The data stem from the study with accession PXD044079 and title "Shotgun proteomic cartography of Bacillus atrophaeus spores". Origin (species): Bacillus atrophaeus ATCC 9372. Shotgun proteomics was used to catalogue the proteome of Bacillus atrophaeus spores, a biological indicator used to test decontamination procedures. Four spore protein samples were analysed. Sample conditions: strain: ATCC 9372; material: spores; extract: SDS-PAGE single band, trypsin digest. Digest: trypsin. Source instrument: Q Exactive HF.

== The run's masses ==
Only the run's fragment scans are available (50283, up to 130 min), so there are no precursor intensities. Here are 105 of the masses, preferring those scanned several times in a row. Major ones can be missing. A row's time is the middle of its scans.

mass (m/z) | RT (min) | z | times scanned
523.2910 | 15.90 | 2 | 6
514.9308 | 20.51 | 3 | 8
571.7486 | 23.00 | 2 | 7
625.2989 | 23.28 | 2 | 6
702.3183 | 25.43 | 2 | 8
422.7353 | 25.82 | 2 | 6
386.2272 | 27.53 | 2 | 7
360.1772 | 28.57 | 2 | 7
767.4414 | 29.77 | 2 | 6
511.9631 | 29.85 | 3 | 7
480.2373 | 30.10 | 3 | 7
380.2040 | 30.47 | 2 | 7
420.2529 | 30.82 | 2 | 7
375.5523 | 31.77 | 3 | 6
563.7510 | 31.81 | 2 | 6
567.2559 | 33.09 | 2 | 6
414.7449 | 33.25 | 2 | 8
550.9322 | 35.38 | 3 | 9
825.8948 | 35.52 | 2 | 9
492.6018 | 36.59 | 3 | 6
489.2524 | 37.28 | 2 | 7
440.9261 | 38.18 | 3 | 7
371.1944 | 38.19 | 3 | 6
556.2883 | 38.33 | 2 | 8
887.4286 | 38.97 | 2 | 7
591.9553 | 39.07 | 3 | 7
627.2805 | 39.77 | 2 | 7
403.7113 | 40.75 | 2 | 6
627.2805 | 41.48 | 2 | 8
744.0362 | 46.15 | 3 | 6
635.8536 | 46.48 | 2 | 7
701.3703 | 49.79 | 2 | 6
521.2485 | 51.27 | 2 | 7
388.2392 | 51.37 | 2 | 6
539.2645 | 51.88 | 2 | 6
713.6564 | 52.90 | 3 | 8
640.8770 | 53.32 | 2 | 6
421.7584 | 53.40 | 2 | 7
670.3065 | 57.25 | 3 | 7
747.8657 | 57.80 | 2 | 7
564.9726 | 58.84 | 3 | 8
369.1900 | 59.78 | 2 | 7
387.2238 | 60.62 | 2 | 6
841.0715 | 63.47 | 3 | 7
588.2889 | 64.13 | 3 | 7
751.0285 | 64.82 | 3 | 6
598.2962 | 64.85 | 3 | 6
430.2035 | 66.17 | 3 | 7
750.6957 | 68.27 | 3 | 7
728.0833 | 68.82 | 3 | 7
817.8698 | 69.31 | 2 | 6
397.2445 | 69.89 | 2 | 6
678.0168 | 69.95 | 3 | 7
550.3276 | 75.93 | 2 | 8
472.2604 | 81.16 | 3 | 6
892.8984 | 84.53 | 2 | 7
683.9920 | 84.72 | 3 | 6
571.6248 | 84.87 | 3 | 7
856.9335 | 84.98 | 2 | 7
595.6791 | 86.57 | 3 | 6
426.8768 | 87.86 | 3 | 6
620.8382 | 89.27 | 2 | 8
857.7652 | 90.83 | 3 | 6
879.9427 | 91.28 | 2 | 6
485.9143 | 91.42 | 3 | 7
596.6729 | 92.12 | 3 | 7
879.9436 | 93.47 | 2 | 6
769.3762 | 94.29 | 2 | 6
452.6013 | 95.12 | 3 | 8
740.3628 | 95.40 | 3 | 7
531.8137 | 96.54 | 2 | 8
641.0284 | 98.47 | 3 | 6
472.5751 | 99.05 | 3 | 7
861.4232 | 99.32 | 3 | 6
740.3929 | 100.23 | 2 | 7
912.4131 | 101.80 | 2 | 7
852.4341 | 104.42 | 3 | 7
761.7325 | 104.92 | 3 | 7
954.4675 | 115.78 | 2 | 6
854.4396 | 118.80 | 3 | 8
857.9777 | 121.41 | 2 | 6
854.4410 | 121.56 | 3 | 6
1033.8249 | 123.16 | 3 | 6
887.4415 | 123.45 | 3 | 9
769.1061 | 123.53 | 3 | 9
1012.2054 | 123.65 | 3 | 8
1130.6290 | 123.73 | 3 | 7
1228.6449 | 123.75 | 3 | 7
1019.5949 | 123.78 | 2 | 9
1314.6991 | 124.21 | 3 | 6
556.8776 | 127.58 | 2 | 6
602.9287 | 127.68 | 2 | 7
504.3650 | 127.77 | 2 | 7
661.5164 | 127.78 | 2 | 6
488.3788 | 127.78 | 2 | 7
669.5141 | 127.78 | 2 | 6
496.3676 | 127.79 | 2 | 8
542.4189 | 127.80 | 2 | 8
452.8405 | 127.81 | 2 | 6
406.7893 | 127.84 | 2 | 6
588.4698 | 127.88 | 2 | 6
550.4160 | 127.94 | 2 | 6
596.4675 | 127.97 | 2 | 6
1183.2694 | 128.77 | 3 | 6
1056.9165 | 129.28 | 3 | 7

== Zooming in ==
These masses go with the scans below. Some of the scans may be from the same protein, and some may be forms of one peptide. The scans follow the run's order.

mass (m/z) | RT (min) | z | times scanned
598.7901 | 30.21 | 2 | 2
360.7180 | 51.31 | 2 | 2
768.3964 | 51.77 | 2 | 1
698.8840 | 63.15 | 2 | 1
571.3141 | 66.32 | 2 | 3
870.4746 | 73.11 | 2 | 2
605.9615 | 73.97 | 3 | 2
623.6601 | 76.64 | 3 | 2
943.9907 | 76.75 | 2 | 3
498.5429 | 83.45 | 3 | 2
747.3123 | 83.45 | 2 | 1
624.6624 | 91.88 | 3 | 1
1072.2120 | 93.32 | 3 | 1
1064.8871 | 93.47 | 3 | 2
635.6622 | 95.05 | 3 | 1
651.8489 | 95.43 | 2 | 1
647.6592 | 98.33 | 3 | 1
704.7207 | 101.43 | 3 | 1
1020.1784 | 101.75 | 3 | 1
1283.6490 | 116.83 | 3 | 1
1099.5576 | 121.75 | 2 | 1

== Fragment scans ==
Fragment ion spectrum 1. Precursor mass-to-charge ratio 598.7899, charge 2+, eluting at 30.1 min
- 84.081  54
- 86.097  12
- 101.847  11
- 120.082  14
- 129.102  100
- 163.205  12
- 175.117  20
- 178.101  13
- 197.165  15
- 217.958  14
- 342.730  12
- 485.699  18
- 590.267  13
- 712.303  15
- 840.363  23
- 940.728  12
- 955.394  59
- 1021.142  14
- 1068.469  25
Peptide call: KIDQYQMDR [firm]
Source protein: Hydroxymethylpyrimidine/phosphomethylpyrimidine kinase (BATR1942_03500, A0ABM5LUY3)
Ions assigned: y1 (175.117), y5 (712.303), y6 (840.363), y7 (955.394), y8 (1068.469), p-NH3^2+ (590.267), imm K-NH3 (84.081), imm L/I (86.097)

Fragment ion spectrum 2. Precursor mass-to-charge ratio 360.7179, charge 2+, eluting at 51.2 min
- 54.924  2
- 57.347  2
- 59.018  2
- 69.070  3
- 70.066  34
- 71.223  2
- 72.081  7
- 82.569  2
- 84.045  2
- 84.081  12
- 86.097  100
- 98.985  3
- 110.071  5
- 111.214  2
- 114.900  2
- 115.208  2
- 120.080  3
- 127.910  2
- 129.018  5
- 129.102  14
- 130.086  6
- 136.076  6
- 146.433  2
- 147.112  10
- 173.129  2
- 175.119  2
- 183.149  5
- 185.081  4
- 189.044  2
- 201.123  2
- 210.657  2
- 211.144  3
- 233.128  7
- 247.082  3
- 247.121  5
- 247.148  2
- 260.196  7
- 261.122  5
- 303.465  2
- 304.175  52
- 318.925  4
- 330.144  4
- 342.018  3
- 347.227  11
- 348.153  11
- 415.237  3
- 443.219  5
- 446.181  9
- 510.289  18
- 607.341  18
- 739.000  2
Peptide call: unidentified

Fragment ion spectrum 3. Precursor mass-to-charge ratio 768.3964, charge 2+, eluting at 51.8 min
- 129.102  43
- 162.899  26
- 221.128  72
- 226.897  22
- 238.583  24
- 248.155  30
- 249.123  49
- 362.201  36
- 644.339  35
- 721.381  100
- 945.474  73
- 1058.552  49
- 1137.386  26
Peptide call: TFTQISHPYVNTK [good]
Source protein: Hydroxymethylpyrimidine/phosphomethylpyrimidine kinase (BATR1942_03500, A0ABM5LUY3)
Ions assigned: y2 (248.155), y3 (362.201), y6 (721.381), y8 (945.474), y9 (1058.552), y11^2+ (644.339), b2 (249.123), y1-H2O (129.102), a2 (221.128)

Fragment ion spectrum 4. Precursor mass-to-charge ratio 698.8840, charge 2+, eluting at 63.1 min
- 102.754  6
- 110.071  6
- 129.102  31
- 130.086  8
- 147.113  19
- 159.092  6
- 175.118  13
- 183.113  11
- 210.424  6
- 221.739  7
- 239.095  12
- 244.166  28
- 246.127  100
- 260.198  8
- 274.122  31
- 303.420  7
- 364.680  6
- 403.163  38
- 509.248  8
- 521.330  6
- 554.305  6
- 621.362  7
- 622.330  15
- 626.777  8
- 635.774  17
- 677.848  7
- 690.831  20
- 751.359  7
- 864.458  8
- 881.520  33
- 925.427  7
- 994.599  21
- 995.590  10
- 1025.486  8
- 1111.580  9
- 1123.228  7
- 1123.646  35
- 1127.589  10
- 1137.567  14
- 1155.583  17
Peptide call: C[Carbamidomethyl]IELGSQHVIIK [firm]
Source protein: Hydroxymethylpyrimidine/phosphomethylpyrimidine kinase (BATR1942_03500, A0ABM5LUY3)
Ions assigned: y1 (147.113), y2 (260.198), y8 (881.520), y9 (994.599), y10 (1123.646), b2 (274.122), b3 (403.163), b8 (925.427), b10 (1137.567), y1-H2O (129.102), y1-NH3 (130.086), a2 (246.127), imm H (110.071)

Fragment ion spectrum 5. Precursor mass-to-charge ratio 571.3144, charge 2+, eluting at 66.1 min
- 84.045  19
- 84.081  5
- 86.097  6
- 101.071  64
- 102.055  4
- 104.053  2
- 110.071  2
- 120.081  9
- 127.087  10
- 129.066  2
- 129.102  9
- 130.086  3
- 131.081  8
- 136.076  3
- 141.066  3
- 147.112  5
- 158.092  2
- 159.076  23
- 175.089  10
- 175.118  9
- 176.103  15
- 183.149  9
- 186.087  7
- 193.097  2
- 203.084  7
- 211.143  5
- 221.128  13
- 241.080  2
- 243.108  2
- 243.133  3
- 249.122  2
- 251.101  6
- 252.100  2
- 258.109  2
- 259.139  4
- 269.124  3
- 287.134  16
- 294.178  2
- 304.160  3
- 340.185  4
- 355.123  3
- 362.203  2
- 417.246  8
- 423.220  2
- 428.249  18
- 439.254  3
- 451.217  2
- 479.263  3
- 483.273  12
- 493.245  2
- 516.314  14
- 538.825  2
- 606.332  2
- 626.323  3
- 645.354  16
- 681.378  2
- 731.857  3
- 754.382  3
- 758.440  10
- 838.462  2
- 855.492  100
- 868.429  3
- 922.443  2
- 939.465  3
Peptide call: TGQPLEVIER [firm]
Source protein: ATP-dependent Clp protease proteolytic subunit (clpP, A0ABM5M1A6)
Ions assigned: y1 (175.118), y2 (304.160), y3 (417.246), y4 (516.314), y5 (645.354), y6 (758.440), y7 (855.492), y7^2+ (428.249), b2 (159.076), b3 (287.134), b8 (838.462), y1-NH3 (158.092), y8-H2O^2+ (483.273), b2-H2O (141.066), b3-H2O (269.124), b5-H2O (479.263), a2 (131.081), a3 (259.139), int. PL-CO (183.149), int. GQ (186.087), int. PL (211.143), int. LE (243.133), int. PLE (340.185), int. PLEV (439.254), int. PLEVIE (681.378), imm E-H2O (84.045), imm L/I (86.097), imm Q (101.071), imm E (102.055)

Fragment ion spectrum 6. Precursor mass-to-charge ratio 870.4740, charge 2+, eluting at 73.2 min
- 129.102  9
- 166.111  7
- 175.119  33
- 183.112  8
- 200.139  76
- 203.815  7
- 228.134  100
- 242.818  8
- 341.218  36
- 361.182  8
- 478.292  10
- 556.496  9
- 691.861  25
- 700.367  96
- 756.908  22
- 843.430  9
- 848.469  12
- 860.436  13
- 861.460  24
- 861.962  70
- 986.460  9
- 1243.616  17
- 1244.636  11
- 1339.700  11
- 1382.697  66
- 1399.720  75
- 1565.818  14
Peptide call: NLIPTVIEQTNRGER [good]
Source protein: ATP-dependent Clp protease proteolytic subunit (clpP, A0ABM5M1A6)
Ions assigned: y1 (175.119), y3 (361.182), y7 (860.436), y12 (1399.720), y12^2+ (700.367), y13^2+ (756.908), b2 (228.134), b3 (341.218), b14 (1565.818), y12-NH3 (1382.697), y12-NH3^2+ (691.861), a2 (200.139), p-H2O^2+ (861.460), p-NH3^2+ (861.962)

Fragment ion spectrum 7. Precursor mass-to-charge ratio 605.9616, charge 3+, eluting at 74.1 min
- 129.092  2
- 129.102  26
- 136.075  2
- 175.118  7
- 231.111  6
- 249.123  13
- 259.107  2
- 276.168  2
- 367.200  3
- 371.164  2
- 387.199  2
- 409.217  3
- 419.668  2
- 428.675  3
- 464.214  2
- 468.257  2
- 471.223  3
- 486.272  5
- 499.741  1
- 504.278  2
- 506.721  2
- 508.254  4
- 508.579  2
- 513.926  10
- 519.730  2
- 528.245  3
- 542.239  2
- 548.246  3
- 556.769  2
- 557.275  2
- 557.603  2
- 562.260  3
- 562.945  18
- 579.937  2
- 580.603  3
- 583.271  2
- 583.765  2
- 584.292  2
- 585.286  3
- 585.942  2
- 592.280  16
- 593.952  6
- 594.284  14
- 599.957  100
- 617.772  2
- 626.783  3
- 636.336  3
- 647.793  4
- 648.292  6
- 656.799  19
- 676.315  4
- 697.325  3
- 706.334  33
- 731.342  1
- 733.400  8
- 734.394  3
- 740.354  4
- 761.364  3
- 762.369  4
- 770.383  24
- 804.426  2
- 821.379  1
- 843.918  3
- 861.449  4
Peptide call: not identified

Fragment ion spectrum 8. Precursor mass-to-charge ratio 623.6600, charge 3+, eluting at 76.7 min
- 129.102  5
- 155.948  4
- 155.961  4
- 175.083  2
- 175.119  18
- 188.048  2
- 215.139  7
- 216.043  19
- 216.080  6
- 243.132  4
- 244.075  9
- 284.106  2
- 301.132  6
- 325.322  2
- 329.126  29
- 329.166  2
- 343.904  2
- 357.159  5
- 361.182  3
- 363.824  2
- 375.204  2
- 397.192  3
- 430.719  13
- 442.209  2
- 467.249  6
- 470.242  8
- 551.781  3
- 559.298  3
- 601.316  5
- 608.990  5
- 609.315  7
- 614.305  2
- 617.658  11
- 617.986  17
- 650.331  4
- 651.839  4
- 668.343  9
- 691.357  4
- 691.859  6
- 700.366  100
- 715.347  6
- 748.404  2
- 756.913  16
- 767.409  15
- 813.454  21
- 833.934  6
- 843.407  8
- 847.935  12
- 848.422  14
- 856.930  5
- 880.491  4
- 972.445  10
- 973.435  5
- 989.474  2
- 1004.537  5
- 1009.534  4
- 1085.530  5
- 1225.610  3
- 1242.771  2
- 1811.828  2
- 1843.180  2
Peptide call: no confident match

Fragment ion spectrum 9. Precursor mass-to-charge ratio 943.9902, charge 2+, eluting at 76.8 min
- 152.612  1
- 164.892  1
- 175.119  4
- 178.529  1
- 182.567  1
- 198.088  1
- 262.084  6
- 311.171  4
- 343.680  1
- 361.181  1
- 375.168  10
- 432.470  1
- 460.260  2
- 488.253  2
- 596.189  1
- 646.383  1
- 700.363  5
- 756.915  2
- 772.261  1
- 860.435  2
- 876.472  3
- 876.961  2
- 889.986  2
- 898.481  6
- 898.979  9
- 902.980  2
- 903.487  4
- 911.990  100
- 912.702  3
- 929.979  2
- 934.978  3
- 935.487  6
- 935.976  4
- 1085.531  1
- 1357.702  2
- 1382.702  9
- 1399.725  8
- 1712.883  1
Against scan 6, the neutral mass is about 147.03 Da heavier. Recurring here: that scan's y1, y3, y7, y12, y12^2+ and y13^2+. Moved by the same mass: scan 6's b2 to 375.168 (b3 here), b3 to 488.253 (b4 here), b14 to 1712.883 (b15 here).
Peptide call: M[Oxidation]NLIPTVIEQTNRGER [good]
Source protein: ATP-dependent Clp protease proteolytic subunit (clpP, A0ABM5M1A6)
Ions assigned: y1 (175.119), y3 (361.181), y7 (860.435), y12 (1399.725), y12^2+ (700.363), y13^2+ (756.915), b2 (262.084), b3 (375.168), b4 (488.253), b15 (1712.883), y9-NH3 (1085.531), y12-NH3 (1382.702), b2-CH4SO (198.088), b3-CH4SO (311.171), a4 (460.260), p-CH4SO^2+ (911.990), p-H2O^2+ (934.978), p-NH3^2+ (935.487)

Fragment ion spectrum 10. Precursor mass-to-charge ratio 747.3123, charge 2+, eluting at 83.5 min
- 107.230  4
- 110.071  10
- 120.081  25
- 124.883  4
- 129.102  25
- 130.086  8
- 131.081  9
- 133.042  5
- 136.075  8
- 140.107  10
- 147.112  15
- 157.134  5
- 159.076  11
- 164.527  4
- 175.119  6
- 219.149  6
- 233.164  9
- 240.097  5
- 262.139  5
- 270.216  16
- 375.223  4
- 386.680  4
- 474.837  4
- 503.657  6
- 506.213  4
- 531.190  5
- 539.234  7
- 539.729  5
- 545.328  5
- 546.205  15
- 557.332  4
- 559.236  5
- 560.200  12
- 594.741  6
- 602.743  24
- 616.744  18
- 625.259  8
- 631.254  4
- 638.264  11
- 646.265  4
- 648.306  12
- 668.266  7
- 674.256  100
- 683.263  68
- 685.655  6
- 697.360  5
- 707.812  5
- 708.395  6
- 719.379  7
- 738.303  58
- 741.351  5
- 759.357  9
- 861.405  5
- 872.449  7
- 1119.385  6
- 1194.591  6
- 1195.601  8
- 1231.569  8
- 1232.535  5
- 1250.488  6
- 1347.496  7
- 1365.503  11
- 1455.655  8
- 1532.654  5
Peptide call: SAEEAMEYGLIDK + a calcium ion in place of two protons (+37.947 Da) (site open) [fair]
Source protein: ATP-dependent Clp protease proteolytic subunit (clpP, A0ABM5M1A6), if the peptide is right
Ions assigned: y1 (147.112), y2 (262.139), y3 (375.223), y5 (545.328), y6 (708.395), y11^2+ (668.266), b2 (159.076), b10 (1119.385), b12 (1347.496), y1-H2O (129.102), y1-NH3 (130.086), a2 (131.081), p-H2O^2+ (738.303), imm Y (136.075)

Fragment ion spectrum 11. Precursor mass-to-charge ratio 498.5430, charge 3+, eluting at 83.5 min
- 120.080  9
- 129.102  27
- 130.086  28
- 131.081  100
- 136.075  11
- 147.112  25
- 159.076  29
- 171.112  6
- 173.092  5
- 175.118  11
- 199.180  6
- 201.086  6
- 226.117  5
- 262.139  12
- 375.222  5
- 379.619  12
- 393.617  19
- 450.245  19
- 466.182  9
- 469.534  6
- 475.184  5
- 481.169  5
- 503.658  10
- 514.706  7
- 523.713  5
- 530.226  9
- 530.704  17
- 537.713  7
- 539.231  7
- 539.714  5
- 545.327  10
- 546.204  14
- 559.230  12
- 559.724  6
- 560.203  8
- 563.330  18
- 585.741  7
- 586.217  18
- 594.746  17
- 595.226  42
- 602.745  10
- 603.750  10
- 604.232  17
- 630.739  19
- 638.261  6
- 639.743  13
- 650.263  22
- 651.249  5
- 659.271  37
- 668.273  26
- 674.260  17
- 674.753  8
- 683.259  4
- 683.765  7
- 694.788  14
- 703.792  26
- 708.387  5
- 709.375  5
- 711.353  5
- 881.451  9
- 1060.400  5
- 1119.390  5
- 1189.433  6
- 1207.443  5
Peptide call: SAEEAMEYGLIDK with a calcium ion in place of two protons (+37.947 Da); the site is not settled [good]
Source protein: ATP-dependent Clp protease proteolytic subunit (clpP, A0ABM5M1A6)
Ions assigned: y1 (147.112), y2 (262.139), y3 (375.222), y5 (545.327), y6 (708.387), y9^2+ (539.231), y10^2+ (603.750), y11^2+ (668.273), y12^2+ (703.792), y12^3+ (469.534), b2 (159.076), b10 (1119.390), y1-H2O (129.102), y1-NH3 (130.086), y9-H2O^2+ (530.226), y10-H2O^2+ (594.746), y11-H2O^2+ (659.271), y12-H2O^2+ (694.788), a2 (131.081), int. GL (171.112), int. AE-CO (173.092), int. AE (201.086), imm Y (136.075)

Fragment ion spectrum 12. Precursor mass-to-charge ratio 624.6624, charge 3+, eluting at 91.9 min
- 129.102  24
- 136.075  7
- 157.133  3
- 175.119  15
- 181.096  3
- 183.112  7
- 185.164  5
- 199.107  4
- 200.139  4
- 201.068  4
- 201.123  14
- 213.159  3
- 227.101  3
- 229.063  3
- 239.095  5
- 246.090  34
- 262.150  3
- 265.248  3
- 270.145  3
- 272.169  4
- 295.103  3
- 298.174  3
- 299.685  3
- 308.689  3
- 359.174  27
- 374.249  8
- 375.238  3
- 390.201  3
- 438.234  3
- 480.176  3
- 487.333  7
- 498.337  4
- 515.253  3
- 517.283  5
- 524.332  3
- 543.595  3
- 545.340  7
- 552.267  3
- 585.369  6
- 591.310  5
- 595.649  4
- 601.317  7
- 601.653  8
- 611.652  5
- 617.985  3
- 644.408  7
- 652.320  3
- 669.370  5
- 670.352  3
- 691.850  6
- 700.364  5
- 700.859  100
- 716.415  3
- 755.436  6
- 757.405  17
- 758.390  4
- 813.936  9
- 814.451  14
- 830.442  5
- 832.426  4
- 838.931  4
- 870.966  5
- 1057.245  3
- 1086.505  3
Peptide call: MNLIPTVIEQTN[Deamidated]RGER [fair]; else MNLIPTVIEQ[Deamidated]TNRGER [speculative]
Too few site-determining ions to place the modification firmly.
Source protein: ATP-dependent Clp protease proteolytic subunit (clpP, A0ABM5M1A6)
Ions assigned, assuming the first: y1 (175.119), y3^2+ (181.096), y4 (517.283), y9^2+ (552.267), y12^2+ (700.859), y13^2+ (757.405), y14^2+ (813.936), y15^2+ (870.966), b2 (246.090), b3 (359.174), b6 (670.352), y9-NH3 (1086.505), y12-H2O^2+ (691.850), b2-NH3 (229.063), int. TV-H2O (183.112), int. VI-CO (185.164), int. PT (199.107), int. TV (201.123), int. VI (213.159), int. PTV (298.174)

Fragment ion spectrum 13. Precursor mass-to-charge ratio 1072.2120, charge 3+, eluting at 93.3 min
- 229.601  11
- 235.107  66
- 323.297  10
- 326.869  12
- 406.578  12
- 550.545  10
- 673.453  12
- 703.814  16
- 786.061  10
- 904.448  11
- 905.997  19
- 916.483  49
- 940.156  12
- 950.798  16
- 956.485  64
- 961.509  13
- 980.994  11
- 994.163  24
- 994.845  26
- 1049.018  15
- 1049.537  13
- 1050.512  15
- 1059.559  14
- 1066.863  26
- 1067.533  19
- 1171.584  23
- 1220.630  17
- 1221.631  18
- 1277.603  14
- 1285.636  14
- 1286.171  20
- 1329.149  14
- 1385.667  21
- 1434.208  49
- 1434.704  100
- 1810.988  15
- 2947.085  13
Peptide call: YALPNSEVMIHQPLGGAQGQATEIEIAAKR, carrying a sodium ion in place of a proton (+21.982 Da) at an undetermined site [tentative]
Source protein: ATP-dependent Clp protease proteolytic subunit (clpP, A0ABM5M1A6), if the peptide is right
Ions assigned: y18^2+ (916.483), y23^2+ (1220.630), y27^2+ (1434.208), y27^3+ (956.485), b2 (235.107), b25^2+ (1329.149), b26^2+ (1385.667), y27^2+ iso1 (1434.704)

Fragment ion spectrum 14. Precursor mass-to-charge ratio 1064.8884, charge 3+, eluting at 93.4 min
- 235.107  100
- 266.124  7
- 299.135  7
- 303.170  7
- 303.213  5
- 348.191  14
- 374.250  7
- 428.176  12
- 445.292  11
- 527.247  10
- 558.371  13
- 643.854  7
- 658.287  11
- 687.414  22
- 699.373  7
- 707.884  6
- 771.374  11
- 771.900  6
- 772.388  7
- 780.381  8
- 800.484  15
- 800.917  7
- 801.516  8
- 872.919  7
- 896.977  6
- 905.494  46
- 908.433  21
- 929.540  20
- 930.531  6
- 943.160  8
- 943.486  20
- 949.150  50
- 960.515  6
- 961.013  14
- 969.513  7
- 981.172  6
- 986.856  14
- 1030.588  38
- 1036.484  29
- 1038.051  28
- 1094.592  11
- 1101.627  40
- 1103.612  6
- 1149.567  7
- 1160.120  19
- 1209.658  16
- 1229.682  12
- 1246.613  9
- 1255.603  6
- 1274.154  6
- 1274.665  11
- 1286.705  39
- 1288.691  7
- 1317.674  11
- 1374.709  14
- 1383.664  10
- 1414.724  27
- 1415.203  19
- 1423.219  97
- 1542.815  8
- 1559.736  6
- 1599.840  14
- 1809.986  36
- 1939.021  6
Peptide call: YALPNSEVMIHQPLGGAQGQATEIEIAAKR [firm]
Source protein: ATP-dependent Clp protease proteolytic subunit (clpP, A0ABM5M1A6)
Ions assigned: y2 (303.213), y3 (374.250), y4 (445.292), y5 (558.371), y6 (687.414), y8 (929.540), y9 (1030.588), y10 (1101.627), y11 (1229.682), y12 (1286.705), y12^2+ (643.854), y13^2+ (707.884), y15 (1542.815), y16 (1599.840), y18 (1809.986), y18^2+ (905.494), y19^2+ (969.513), y20^2+ (1038.051), y21^2+ (1094.592), y22^2+ (1160.120), y23^2+ (1209.658), y25^2+ (1317.674), y27^2+ (1423.219), y27^3+ (949.150), y28^3+ (986.856), b2 (235.107), b3 (348.191), b11 (1255.603), b12 (1383.664), y13-NH3^2+ (699.373), y18-NH3^2+ (896.977), y19-H2O^2+ (960.515), y19-NH3^2+ (961.013), y27-NH3^2+ (1414.724), int. HQ (266.124), int. PNS (299.135), int. PNSE (428.176), int. PNSEV (527.247), int. PNSEVM (658.287)

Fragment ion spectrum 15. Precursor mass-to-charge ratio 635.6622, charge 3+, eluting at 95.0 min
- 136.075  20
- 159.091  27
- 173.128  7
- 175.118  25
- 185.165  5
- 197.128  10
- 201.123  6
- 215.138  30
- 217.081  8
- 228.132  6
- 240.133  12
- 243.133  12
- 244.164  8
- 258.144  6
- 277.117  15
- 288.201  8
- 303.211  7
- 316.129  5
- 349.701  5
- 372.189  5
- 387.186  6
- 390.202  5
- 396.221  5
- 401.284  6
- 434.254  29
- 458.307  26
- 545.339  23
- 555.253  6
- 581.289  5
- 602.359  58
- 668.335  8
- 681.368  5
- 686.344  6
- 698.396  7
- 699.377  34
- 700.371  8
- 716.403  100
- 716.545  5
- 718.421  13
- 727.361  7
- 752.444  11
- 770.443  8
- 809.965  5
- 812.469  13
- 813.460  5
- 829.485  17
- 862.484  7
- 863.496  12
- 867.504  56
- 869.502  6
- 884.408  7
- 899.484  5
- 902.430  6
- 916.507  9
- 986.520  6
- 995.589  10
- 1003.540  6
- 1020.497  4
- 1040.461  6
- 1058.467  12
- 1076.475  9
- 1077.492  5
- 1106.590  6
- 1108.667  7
Peptide call: EKEWLTDSSLNGSGLLR [firm]
Source protein: Metal-binding hydrolase (BATR1942_10710, A0ABM5LYQ9)
Ions assigned: y1 (175.118), y2 (288.201), y3 (401.284), y4 (458.307), y5 (545.339), y6 (602.359), y7 (716.403), y8 (829.485), y9 (916.507), y10 (1003.540), b2 (258.144), b3 (387.186), b5 (686.344), b7 (902.430), b9 (1076.475), y7-H2O (698.396), y7-NH3 (699.377), y7-H2O^2+ (349.701), y8-NH3 (812.469), y9-NH3 (899.484), y10-NH3 (986.520), b2-H2O (240.133), b4-H2O (555.253), b5-H2O (668.335), b7-H2O (884.408), b9-H2O (1058.467), int. SL-CO (173.128), int. LT-H2O (197.128), int. SL (201.123), int. LT (215.138), int. TD (217.081), int. LN (228.132), int. EW (316.129), int. SLNG (372.189), imm W (159.091)

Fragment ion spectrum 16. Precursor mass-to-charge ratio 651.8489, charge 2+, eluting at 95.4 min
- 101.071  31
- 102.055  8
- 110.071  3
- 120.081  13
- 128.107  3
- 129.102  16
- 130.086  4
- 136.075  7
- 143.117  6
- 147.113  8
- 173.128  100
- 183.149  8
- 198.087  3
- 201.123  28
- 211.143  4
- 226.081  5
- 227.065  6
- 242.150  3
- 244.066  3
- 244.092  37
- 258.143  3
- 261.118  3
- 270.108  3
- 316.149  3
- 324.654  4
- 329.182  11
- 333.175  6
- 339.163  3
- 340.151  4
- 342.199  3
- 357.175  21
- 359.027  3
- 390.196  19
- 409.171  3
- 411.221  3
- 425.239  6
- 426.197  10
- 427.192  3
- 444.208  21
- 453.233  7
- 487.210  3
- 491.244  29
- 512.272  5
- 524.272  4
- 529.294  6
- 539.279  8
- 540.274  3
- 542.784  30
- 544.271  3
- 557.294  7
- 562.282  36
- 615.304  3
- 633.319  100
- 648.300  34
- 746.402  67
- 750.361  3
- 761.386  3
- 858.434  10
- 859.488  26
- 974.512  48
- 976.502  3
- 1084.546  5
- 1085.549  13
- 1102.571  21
Peptide call: SIQDLIAATGGEK [firm]
Source protein: Branched-chain amino acid transporter (BATR1942_02330, A0ABM5LUT8)
Ions assigned: y1 (147.113), y3 (333.175), y4 (390.196), y5 (491.244), y6 (562.282), y7 (633.319), y8 (746.402), y9 (859.488), y10 (974.512), y11 (1102.571), b2 (201.123), b3 (329.182), b4 (444.208), b5 (557.294), y1-H2O (129.102), y1-NH3 (130.086), y2-H2O (258.143), y3-NH3 (316.149), y6-H2O (544.271), y7-H2O (615.304), y11-NH3 (1085.549), y11-H2O^2+ (542.784), b4-H2O (426.197), b5-H2O (539.279), a2 (173.128), a5 (529.294), int. IQ (242.150), int. QD (244.092), int. DLI (342.199), int. IQD (357.175), imm Q (101.071), imm E (102.055)
Probably co-isolated: TDKYIEFEAPLPGDMTK, 3+, precursor 652.32. Ions: y6 (648.300), b6 (750.361), y7 (761.386), y8 (858.434)

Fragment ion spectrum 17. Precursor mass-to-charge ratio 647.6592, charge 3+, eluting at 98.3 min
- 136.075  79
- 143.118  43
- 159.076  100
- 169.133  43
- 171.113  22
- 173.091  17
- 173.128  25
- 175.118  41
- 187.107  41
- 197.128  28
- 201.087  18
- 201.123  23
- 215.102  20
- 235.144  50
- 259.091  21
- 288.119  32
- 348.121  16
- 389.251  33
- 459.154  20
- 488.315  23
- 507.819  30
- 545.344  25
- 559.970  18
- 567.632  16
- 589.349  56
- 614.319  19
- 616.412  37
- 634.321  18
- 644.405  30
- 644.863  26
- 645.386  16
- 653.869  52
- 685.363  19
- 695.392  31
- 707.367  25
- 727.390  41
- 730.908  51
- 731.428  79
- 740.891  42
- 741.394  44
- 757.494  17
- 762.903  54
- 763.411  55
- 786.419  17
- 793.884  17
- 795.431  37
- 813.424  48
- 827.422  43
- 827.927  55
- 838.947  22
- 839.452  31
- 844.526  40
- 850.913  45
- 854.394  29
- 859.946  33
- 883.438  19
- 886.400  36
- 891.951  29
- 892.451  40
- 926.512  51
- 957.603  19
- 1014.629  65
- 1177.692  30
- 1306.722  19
Compared with scan 11, this peptide measures about 447.35 Da heavier. Recurring here: scan 11's b2. Moved by the same mass, divided by the ion's charge: that scan's y9^2+ to 762.903 (y13^2+ here), y10^2+ to 827.422 (y14^2+ here), y11^2+ to 891.951 (y15^2+ here).
Peptide call: SAEEAM[Oxidation]EYGLIDKVLTR [firm]
Source protein: ATP-dependent Clp protease proteolytic subunit (clpP, A0ABM5M1A6)
Ions assigned: y1 (175.118), y3 (389.251), y4 (488.315), y5 (616.412), y6 (731.428), y7 (844.526), y8 (957.603), y9 (1014.629), y9^2+ (507.819), y10 (1177.692), y10^2+ (589.349), y11 (1306.722), y11^2+ (653.869), y12^2+ (727.390), y13^2+ (762.903), y14^2+ (827.422), y15^2+ (891.951), b2 (159.076), b3 (288.119), y11-H2O^2+ (644.863), y12-CH4SO^2+ (695.392), y13-CH4SO^2+ (730.908), y14-CH4SO^2+ (795.431), y15-CH4SO^2+ (859.946), y15-NH3^2+ (883.438), int. GL-CO (143.118), int. GL (171.113), int. AE-CO (173.091), int. AE (201.087), int. EE (259.091), int. EAM[Oxidation] (348.121), imm Y (136.075), y13^2+ iso1 (763.411), y14^2+ iso1 (827.927), y15^2+ iso1 (892.451)

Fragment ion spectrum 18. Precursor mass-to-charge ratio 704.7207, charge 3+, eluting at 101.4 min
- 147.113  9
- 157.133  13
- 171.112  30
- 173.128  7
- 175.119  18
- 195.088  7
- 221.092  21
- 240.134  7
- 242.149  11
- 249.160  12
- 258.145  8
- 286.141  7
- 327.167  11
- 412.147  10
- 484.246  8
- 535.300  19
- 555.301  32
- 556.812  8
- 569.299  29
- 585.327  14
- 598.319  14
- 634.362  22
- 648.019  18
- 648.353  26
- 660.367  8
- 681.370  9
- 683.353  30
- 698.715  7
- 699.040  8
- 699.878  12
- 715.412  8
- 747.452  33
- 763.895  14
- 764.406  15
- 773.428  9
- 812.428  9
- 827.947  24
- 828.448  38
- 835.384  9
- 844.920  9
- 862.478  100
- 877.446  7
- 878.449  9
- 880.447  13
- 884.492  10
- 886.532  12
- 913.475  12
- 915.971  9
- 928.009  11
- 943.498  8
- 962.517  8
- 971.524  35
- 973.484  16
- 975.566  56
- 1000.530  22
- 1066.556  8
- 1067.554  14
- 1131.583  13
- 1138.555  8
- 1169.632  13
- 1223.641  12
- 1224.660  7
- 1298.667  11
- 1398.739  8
Peptide call: AVSSLKEVEGHIDIVNVFR [firm]
Source protein: CoA-binding protein (BATR1942_07075, A0ABM5LWR8)
Ions assigned: y1 (175.119), y4 (535.300), y5 (634.362), y6 (747.452), y7 (862.478), y8 (975.566), y9^2+ (556.812), y10 (1169.632), y10^2+ (585.327), y11 (1298.667), y13^2+ (763.895), y14^2+ (827.947), y15^2+ (884.492), y16^2+ (928.009), y17^2+ (971.524), y17^3+ (648.019), b2 (171.112), b3 (258.145), b9 (943.498), b10 (1000.530), b11^2+ (569.299), b13^2+ (683.353), y17-H2O^2+ (962.517), b3-H2O (240.134), b4-H2O (327.167), p-H2O^3+ (698.715), p-NH3^3+ (699.040), int. GH (195.088), int. VEG (286.141), y17^3+ iso1 (648.353), y14^2+ iso1 (828.448)

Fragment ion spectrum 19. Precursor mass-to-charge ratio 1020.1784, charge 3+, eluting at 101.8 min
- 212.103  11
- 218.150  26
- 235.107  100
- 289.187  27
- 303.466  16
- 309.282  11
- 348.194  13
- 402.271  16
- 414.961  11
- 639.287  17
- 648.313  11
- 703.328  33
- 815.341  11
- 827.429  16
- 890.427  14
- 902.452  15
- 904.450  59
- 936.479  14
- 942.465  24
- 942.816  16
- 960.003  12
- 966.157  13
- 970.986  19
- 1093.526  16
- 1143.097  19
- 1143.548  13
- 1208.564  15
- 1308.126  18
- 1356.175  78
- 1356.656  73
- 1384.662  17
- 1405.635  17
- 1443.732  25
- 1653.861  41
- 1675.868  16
Peptide call: YALPNSEVMIHQPLGGAQGQATEIEIAAK with a sodium ion in place of a proton (+21.982 Da) (unlocalised) [tentative]
Source protein: ATP-dependent Clp protease proteolytic subunit (clpP, A0ABM5M1A6), if the peptide is right
Ions assigned: y2 (218.150), y3 (289.187), y4 (402.271), y15 (1443.732), y17 (1653.861), y19^2+ (960.003), y26^2+ (1356.175), y26^3+ (904.450), b2 (235.107), b3 (348.194), b12 (1405.635), b12^2+ (703.328), b22^2+ (1143.548), int. PN (212.103)

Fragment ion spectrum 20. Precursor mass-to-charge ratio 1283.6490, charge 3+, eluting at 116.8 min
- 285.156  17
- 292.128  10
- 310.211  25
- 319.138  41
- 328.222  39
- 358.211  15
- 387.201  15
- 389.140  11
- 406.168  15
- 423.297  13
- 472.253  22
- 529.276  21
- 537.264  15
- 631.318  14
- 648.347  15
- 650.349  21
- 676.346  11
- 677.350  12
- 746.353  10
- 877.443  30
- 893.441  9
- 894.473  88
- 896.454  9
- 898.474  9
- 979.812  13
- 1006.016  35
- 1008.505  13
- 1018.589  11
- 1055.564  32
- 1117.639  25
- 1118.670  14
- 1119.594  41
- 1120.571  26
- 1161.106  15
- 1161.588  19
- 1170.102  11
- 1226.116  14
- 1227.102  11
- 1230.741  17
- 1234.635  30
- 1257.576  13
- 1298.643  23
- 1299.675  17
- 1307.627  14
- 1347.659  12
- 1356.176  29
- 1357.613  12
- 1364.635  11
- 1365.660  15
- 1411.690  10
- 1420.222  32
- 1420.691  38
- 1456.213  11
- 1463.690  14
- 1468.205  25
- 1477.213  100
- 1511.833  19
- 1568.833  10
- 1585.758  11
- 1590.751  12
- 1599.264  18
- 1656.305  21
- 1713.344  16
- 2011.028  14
Peptide call: LLTLPEHTLVLSGHGPETDVQTEQDQNPFLNGFSL as its M+2 isotope [firm]
Source protein: Metal-binding hydrolase (BATR1942_10710, A0ABM5LYQ9)
Ions assigned: y5 (537.264), y6 (650.349), y8 (894.473), y9 (1008.505), y25^2+ (1365.660), y29^2+ (1590.751), b3 (328.222), b9 (1018.589), b11 (1230.741), b14 (1511.833), b19 (2011.028), b19^2+ (1006.016), b20^2+ (1055.564), b21^2+ (1119.594), b22^2+ (1170.102), b23^2+ (1234.635), b24^2+ (1298.643), b25^2+ (1356.176), b26^2+ (1420.222), b27^2+ (1477.213), b29^2+ (1599.264), y8-NH3 (877.443), b3-H2O (310.211), b4-H2O (423.297), b22-H2O^2+ (1161.106), b22-NH3^2+ (1161.588), b23-NH3^2+ (1226.116), b25-NH3^2+ (1347.659), b26-NH3^2+ (1411.690), b27-H2O^2+ (1468.205), int. LNG (285.156), int. GFS (292.128), int. NGF (319.138), int. PFL (358.211), int. NGFS (406.168), int. NPFL (472.253), int. PFLNG (529.276), int. PFLNGF (676.346), int. PFLNGF iso1 (677.350)

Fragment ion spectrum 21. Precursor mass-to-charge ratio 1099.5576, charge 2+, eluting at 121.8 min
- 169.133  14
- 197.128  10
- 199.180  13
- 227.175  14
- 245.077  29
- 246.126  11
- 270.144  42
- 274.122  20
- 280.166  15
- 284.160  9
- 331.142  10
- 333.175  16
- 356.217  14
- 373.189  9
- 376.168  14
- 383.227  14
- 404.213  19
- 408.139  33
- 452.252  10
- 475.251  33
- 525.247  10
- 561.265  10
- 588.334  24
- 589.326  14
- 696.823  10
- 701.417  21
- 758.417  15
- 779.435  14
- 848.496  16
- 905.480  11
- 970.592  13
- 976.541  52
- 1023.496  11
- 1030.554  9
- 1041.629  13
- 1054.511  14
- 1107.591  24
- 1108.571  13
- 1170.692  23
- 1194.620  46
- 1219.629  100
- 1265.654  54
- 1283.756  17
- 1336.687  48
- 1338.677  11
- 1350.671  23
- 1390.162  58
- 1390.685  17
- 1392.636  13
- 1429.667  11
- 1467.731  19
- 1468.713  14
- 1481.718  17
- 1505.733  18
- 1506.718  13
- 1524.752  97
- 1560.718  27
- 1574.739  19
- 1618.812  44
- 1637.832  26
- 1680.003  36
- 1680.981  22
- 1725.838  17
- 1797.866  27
Peptide call: VSTIC[Carbamidomethyl]IGMAASMGAFLLAAGEK [firm]
Source protein: ATP-dependent Clp protease proteolytic subunit (clpP, A0ABM5M1A6)
Ions assigned: y3 (333.175), y4 (404.213), y5 (475.251), y6 (588.334), y7 (701.417), y8 (848.496), y10 (976.541), y11 (1107.591), y12 (1194.620), y13 (1265.654), y14 (1336.687), y15 (1467.731), y16 (1524.752), y17 (1637.832), y18 (1797.866), b5 (561.265), b3-H2O (270.144), b4-H2O (383.227), int. LL-CO (199.180), int. LL (227.175), int. IC[Carbamidomethyl]-CO (246.126), int. IC[Carbamidomethyl] (274.122), int. C[Carbamidomethyl]IG (331.142), int. IGMA (373.189)

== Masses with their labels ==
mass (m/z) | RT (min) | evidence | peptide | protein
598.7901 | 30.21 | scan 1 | KIDQYQMDR | Hydroxymethylpyrimidine/phosphomethylpyrimidine kinase (A0ABM5LUY3)
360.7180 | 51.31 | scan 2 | unassigned | -
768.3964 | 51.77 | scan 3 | TFTQISHPYVNTK | Hydroxymethylpyrimidine/phosphomethylpyrimidine kinase (A0ABM5LUY3)
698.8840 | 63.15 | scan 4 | C[Carbamidomethyl]IELGSQHVIIK | Hydroxymethylpyrimidine/phosphomethylpyrimidine kinase (A0ABM5LUY3)
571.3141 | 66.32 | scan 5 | TGQPLEVIER | clpP
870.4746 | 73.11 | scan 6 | NLIPTVIEQTNRGER | clpP
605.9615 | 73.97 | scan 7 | unassigned | -
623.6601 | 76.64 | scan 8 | unassigned | -
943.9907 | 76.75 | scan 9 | M[Oxidation]NLIPTVIEQTNRGER | clpP
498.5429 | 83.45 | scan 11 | SAEEAMEYGLIDK, carrying a calcium ion in place of two protons (+37.947 Da) at an undetermined site | clpP
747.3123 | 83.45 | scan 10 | SAEEAMEYGLIDK and a calcium ion in place of two protons (+37.947 Da), position not fixed by the fragments (uncertain) | clpP, if the peptide is right
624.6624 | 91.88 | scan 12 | MNLIPTVIEQTN[Deamidated]RGER (site uncertain) | clpP
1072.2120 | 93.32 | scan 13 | YALPNSEVMIHQPLGGAQGQATEIEIAAKR, carrying a sodium ion in place of a proton (+21.982 Da) at an undetermined site (only a guess) | clpP, if the peptide is right
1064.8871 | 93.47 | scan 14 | YALPNSEVMIHQPLGGAQGQATEIEIAAKR | clpP
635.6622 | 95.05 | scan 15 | EKEWLTDSSLNGSGLLR | Metal-binding hydrolase (A0ABM5LYQ9)
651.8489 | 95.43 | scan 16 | SIQDLIAATGGEK | Branched-chain amino acid transporter (A0ABM5LUT8)
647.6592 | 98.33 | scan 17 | SAEEAM[Oxidation]EYGLIDKVLTR | clpP
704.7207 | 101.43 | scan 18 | AVSSLKEVEGHIDIVNVFR | CoA-binding protein (A0ABM5LWR8)
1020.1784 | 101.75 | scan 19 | YALPNSEVMIHQPLGGAQGQATEIEIAAK plus a sodium ion in place of a proton (+21.982 Da), site not determined (only a guess) | clpP, if the peptide is right
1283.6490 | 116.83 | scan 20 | LLTLPEHTLVLSGHGPETDVQTEQDQNPFLNGFSL as its M+2 isotope | Metal-binding hydrolase (A0ABM5LYQ9)
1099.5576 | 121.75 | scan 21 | VSTIC[Carbamidomethyl]IGMAASMGAFLLAAGEK | clpP

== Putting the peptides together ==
- Scans 1, 3 and 4: 3 peptides of Hydroxymethylpyrimidine/phosphomethylpyrimidine kinase (BATR1942_03500, A0ABM5LUY3). These scans cover residues 93-101, 164-175 and 194-206 of its 271 residues.
- Scans 5, 6, 9, 11, 12, 14, 17 and 21: 7 peptides of ATP-dependent Clp protease proteolytic subunit (clpP, A0ABM5M1A6). These scans cover residues 1-16, 88-109, 113-142, 158-167 and 176-192 of its 198 residues. Scans 10, 13 and 19 may belong here too.
- Scans 15 and 20: 2 peptides of Metal-binding hydrolase (BATR1942_10710, A0ABM5LYQ9). These scans cover residues 81-97 and 178-212 of its 212 residues.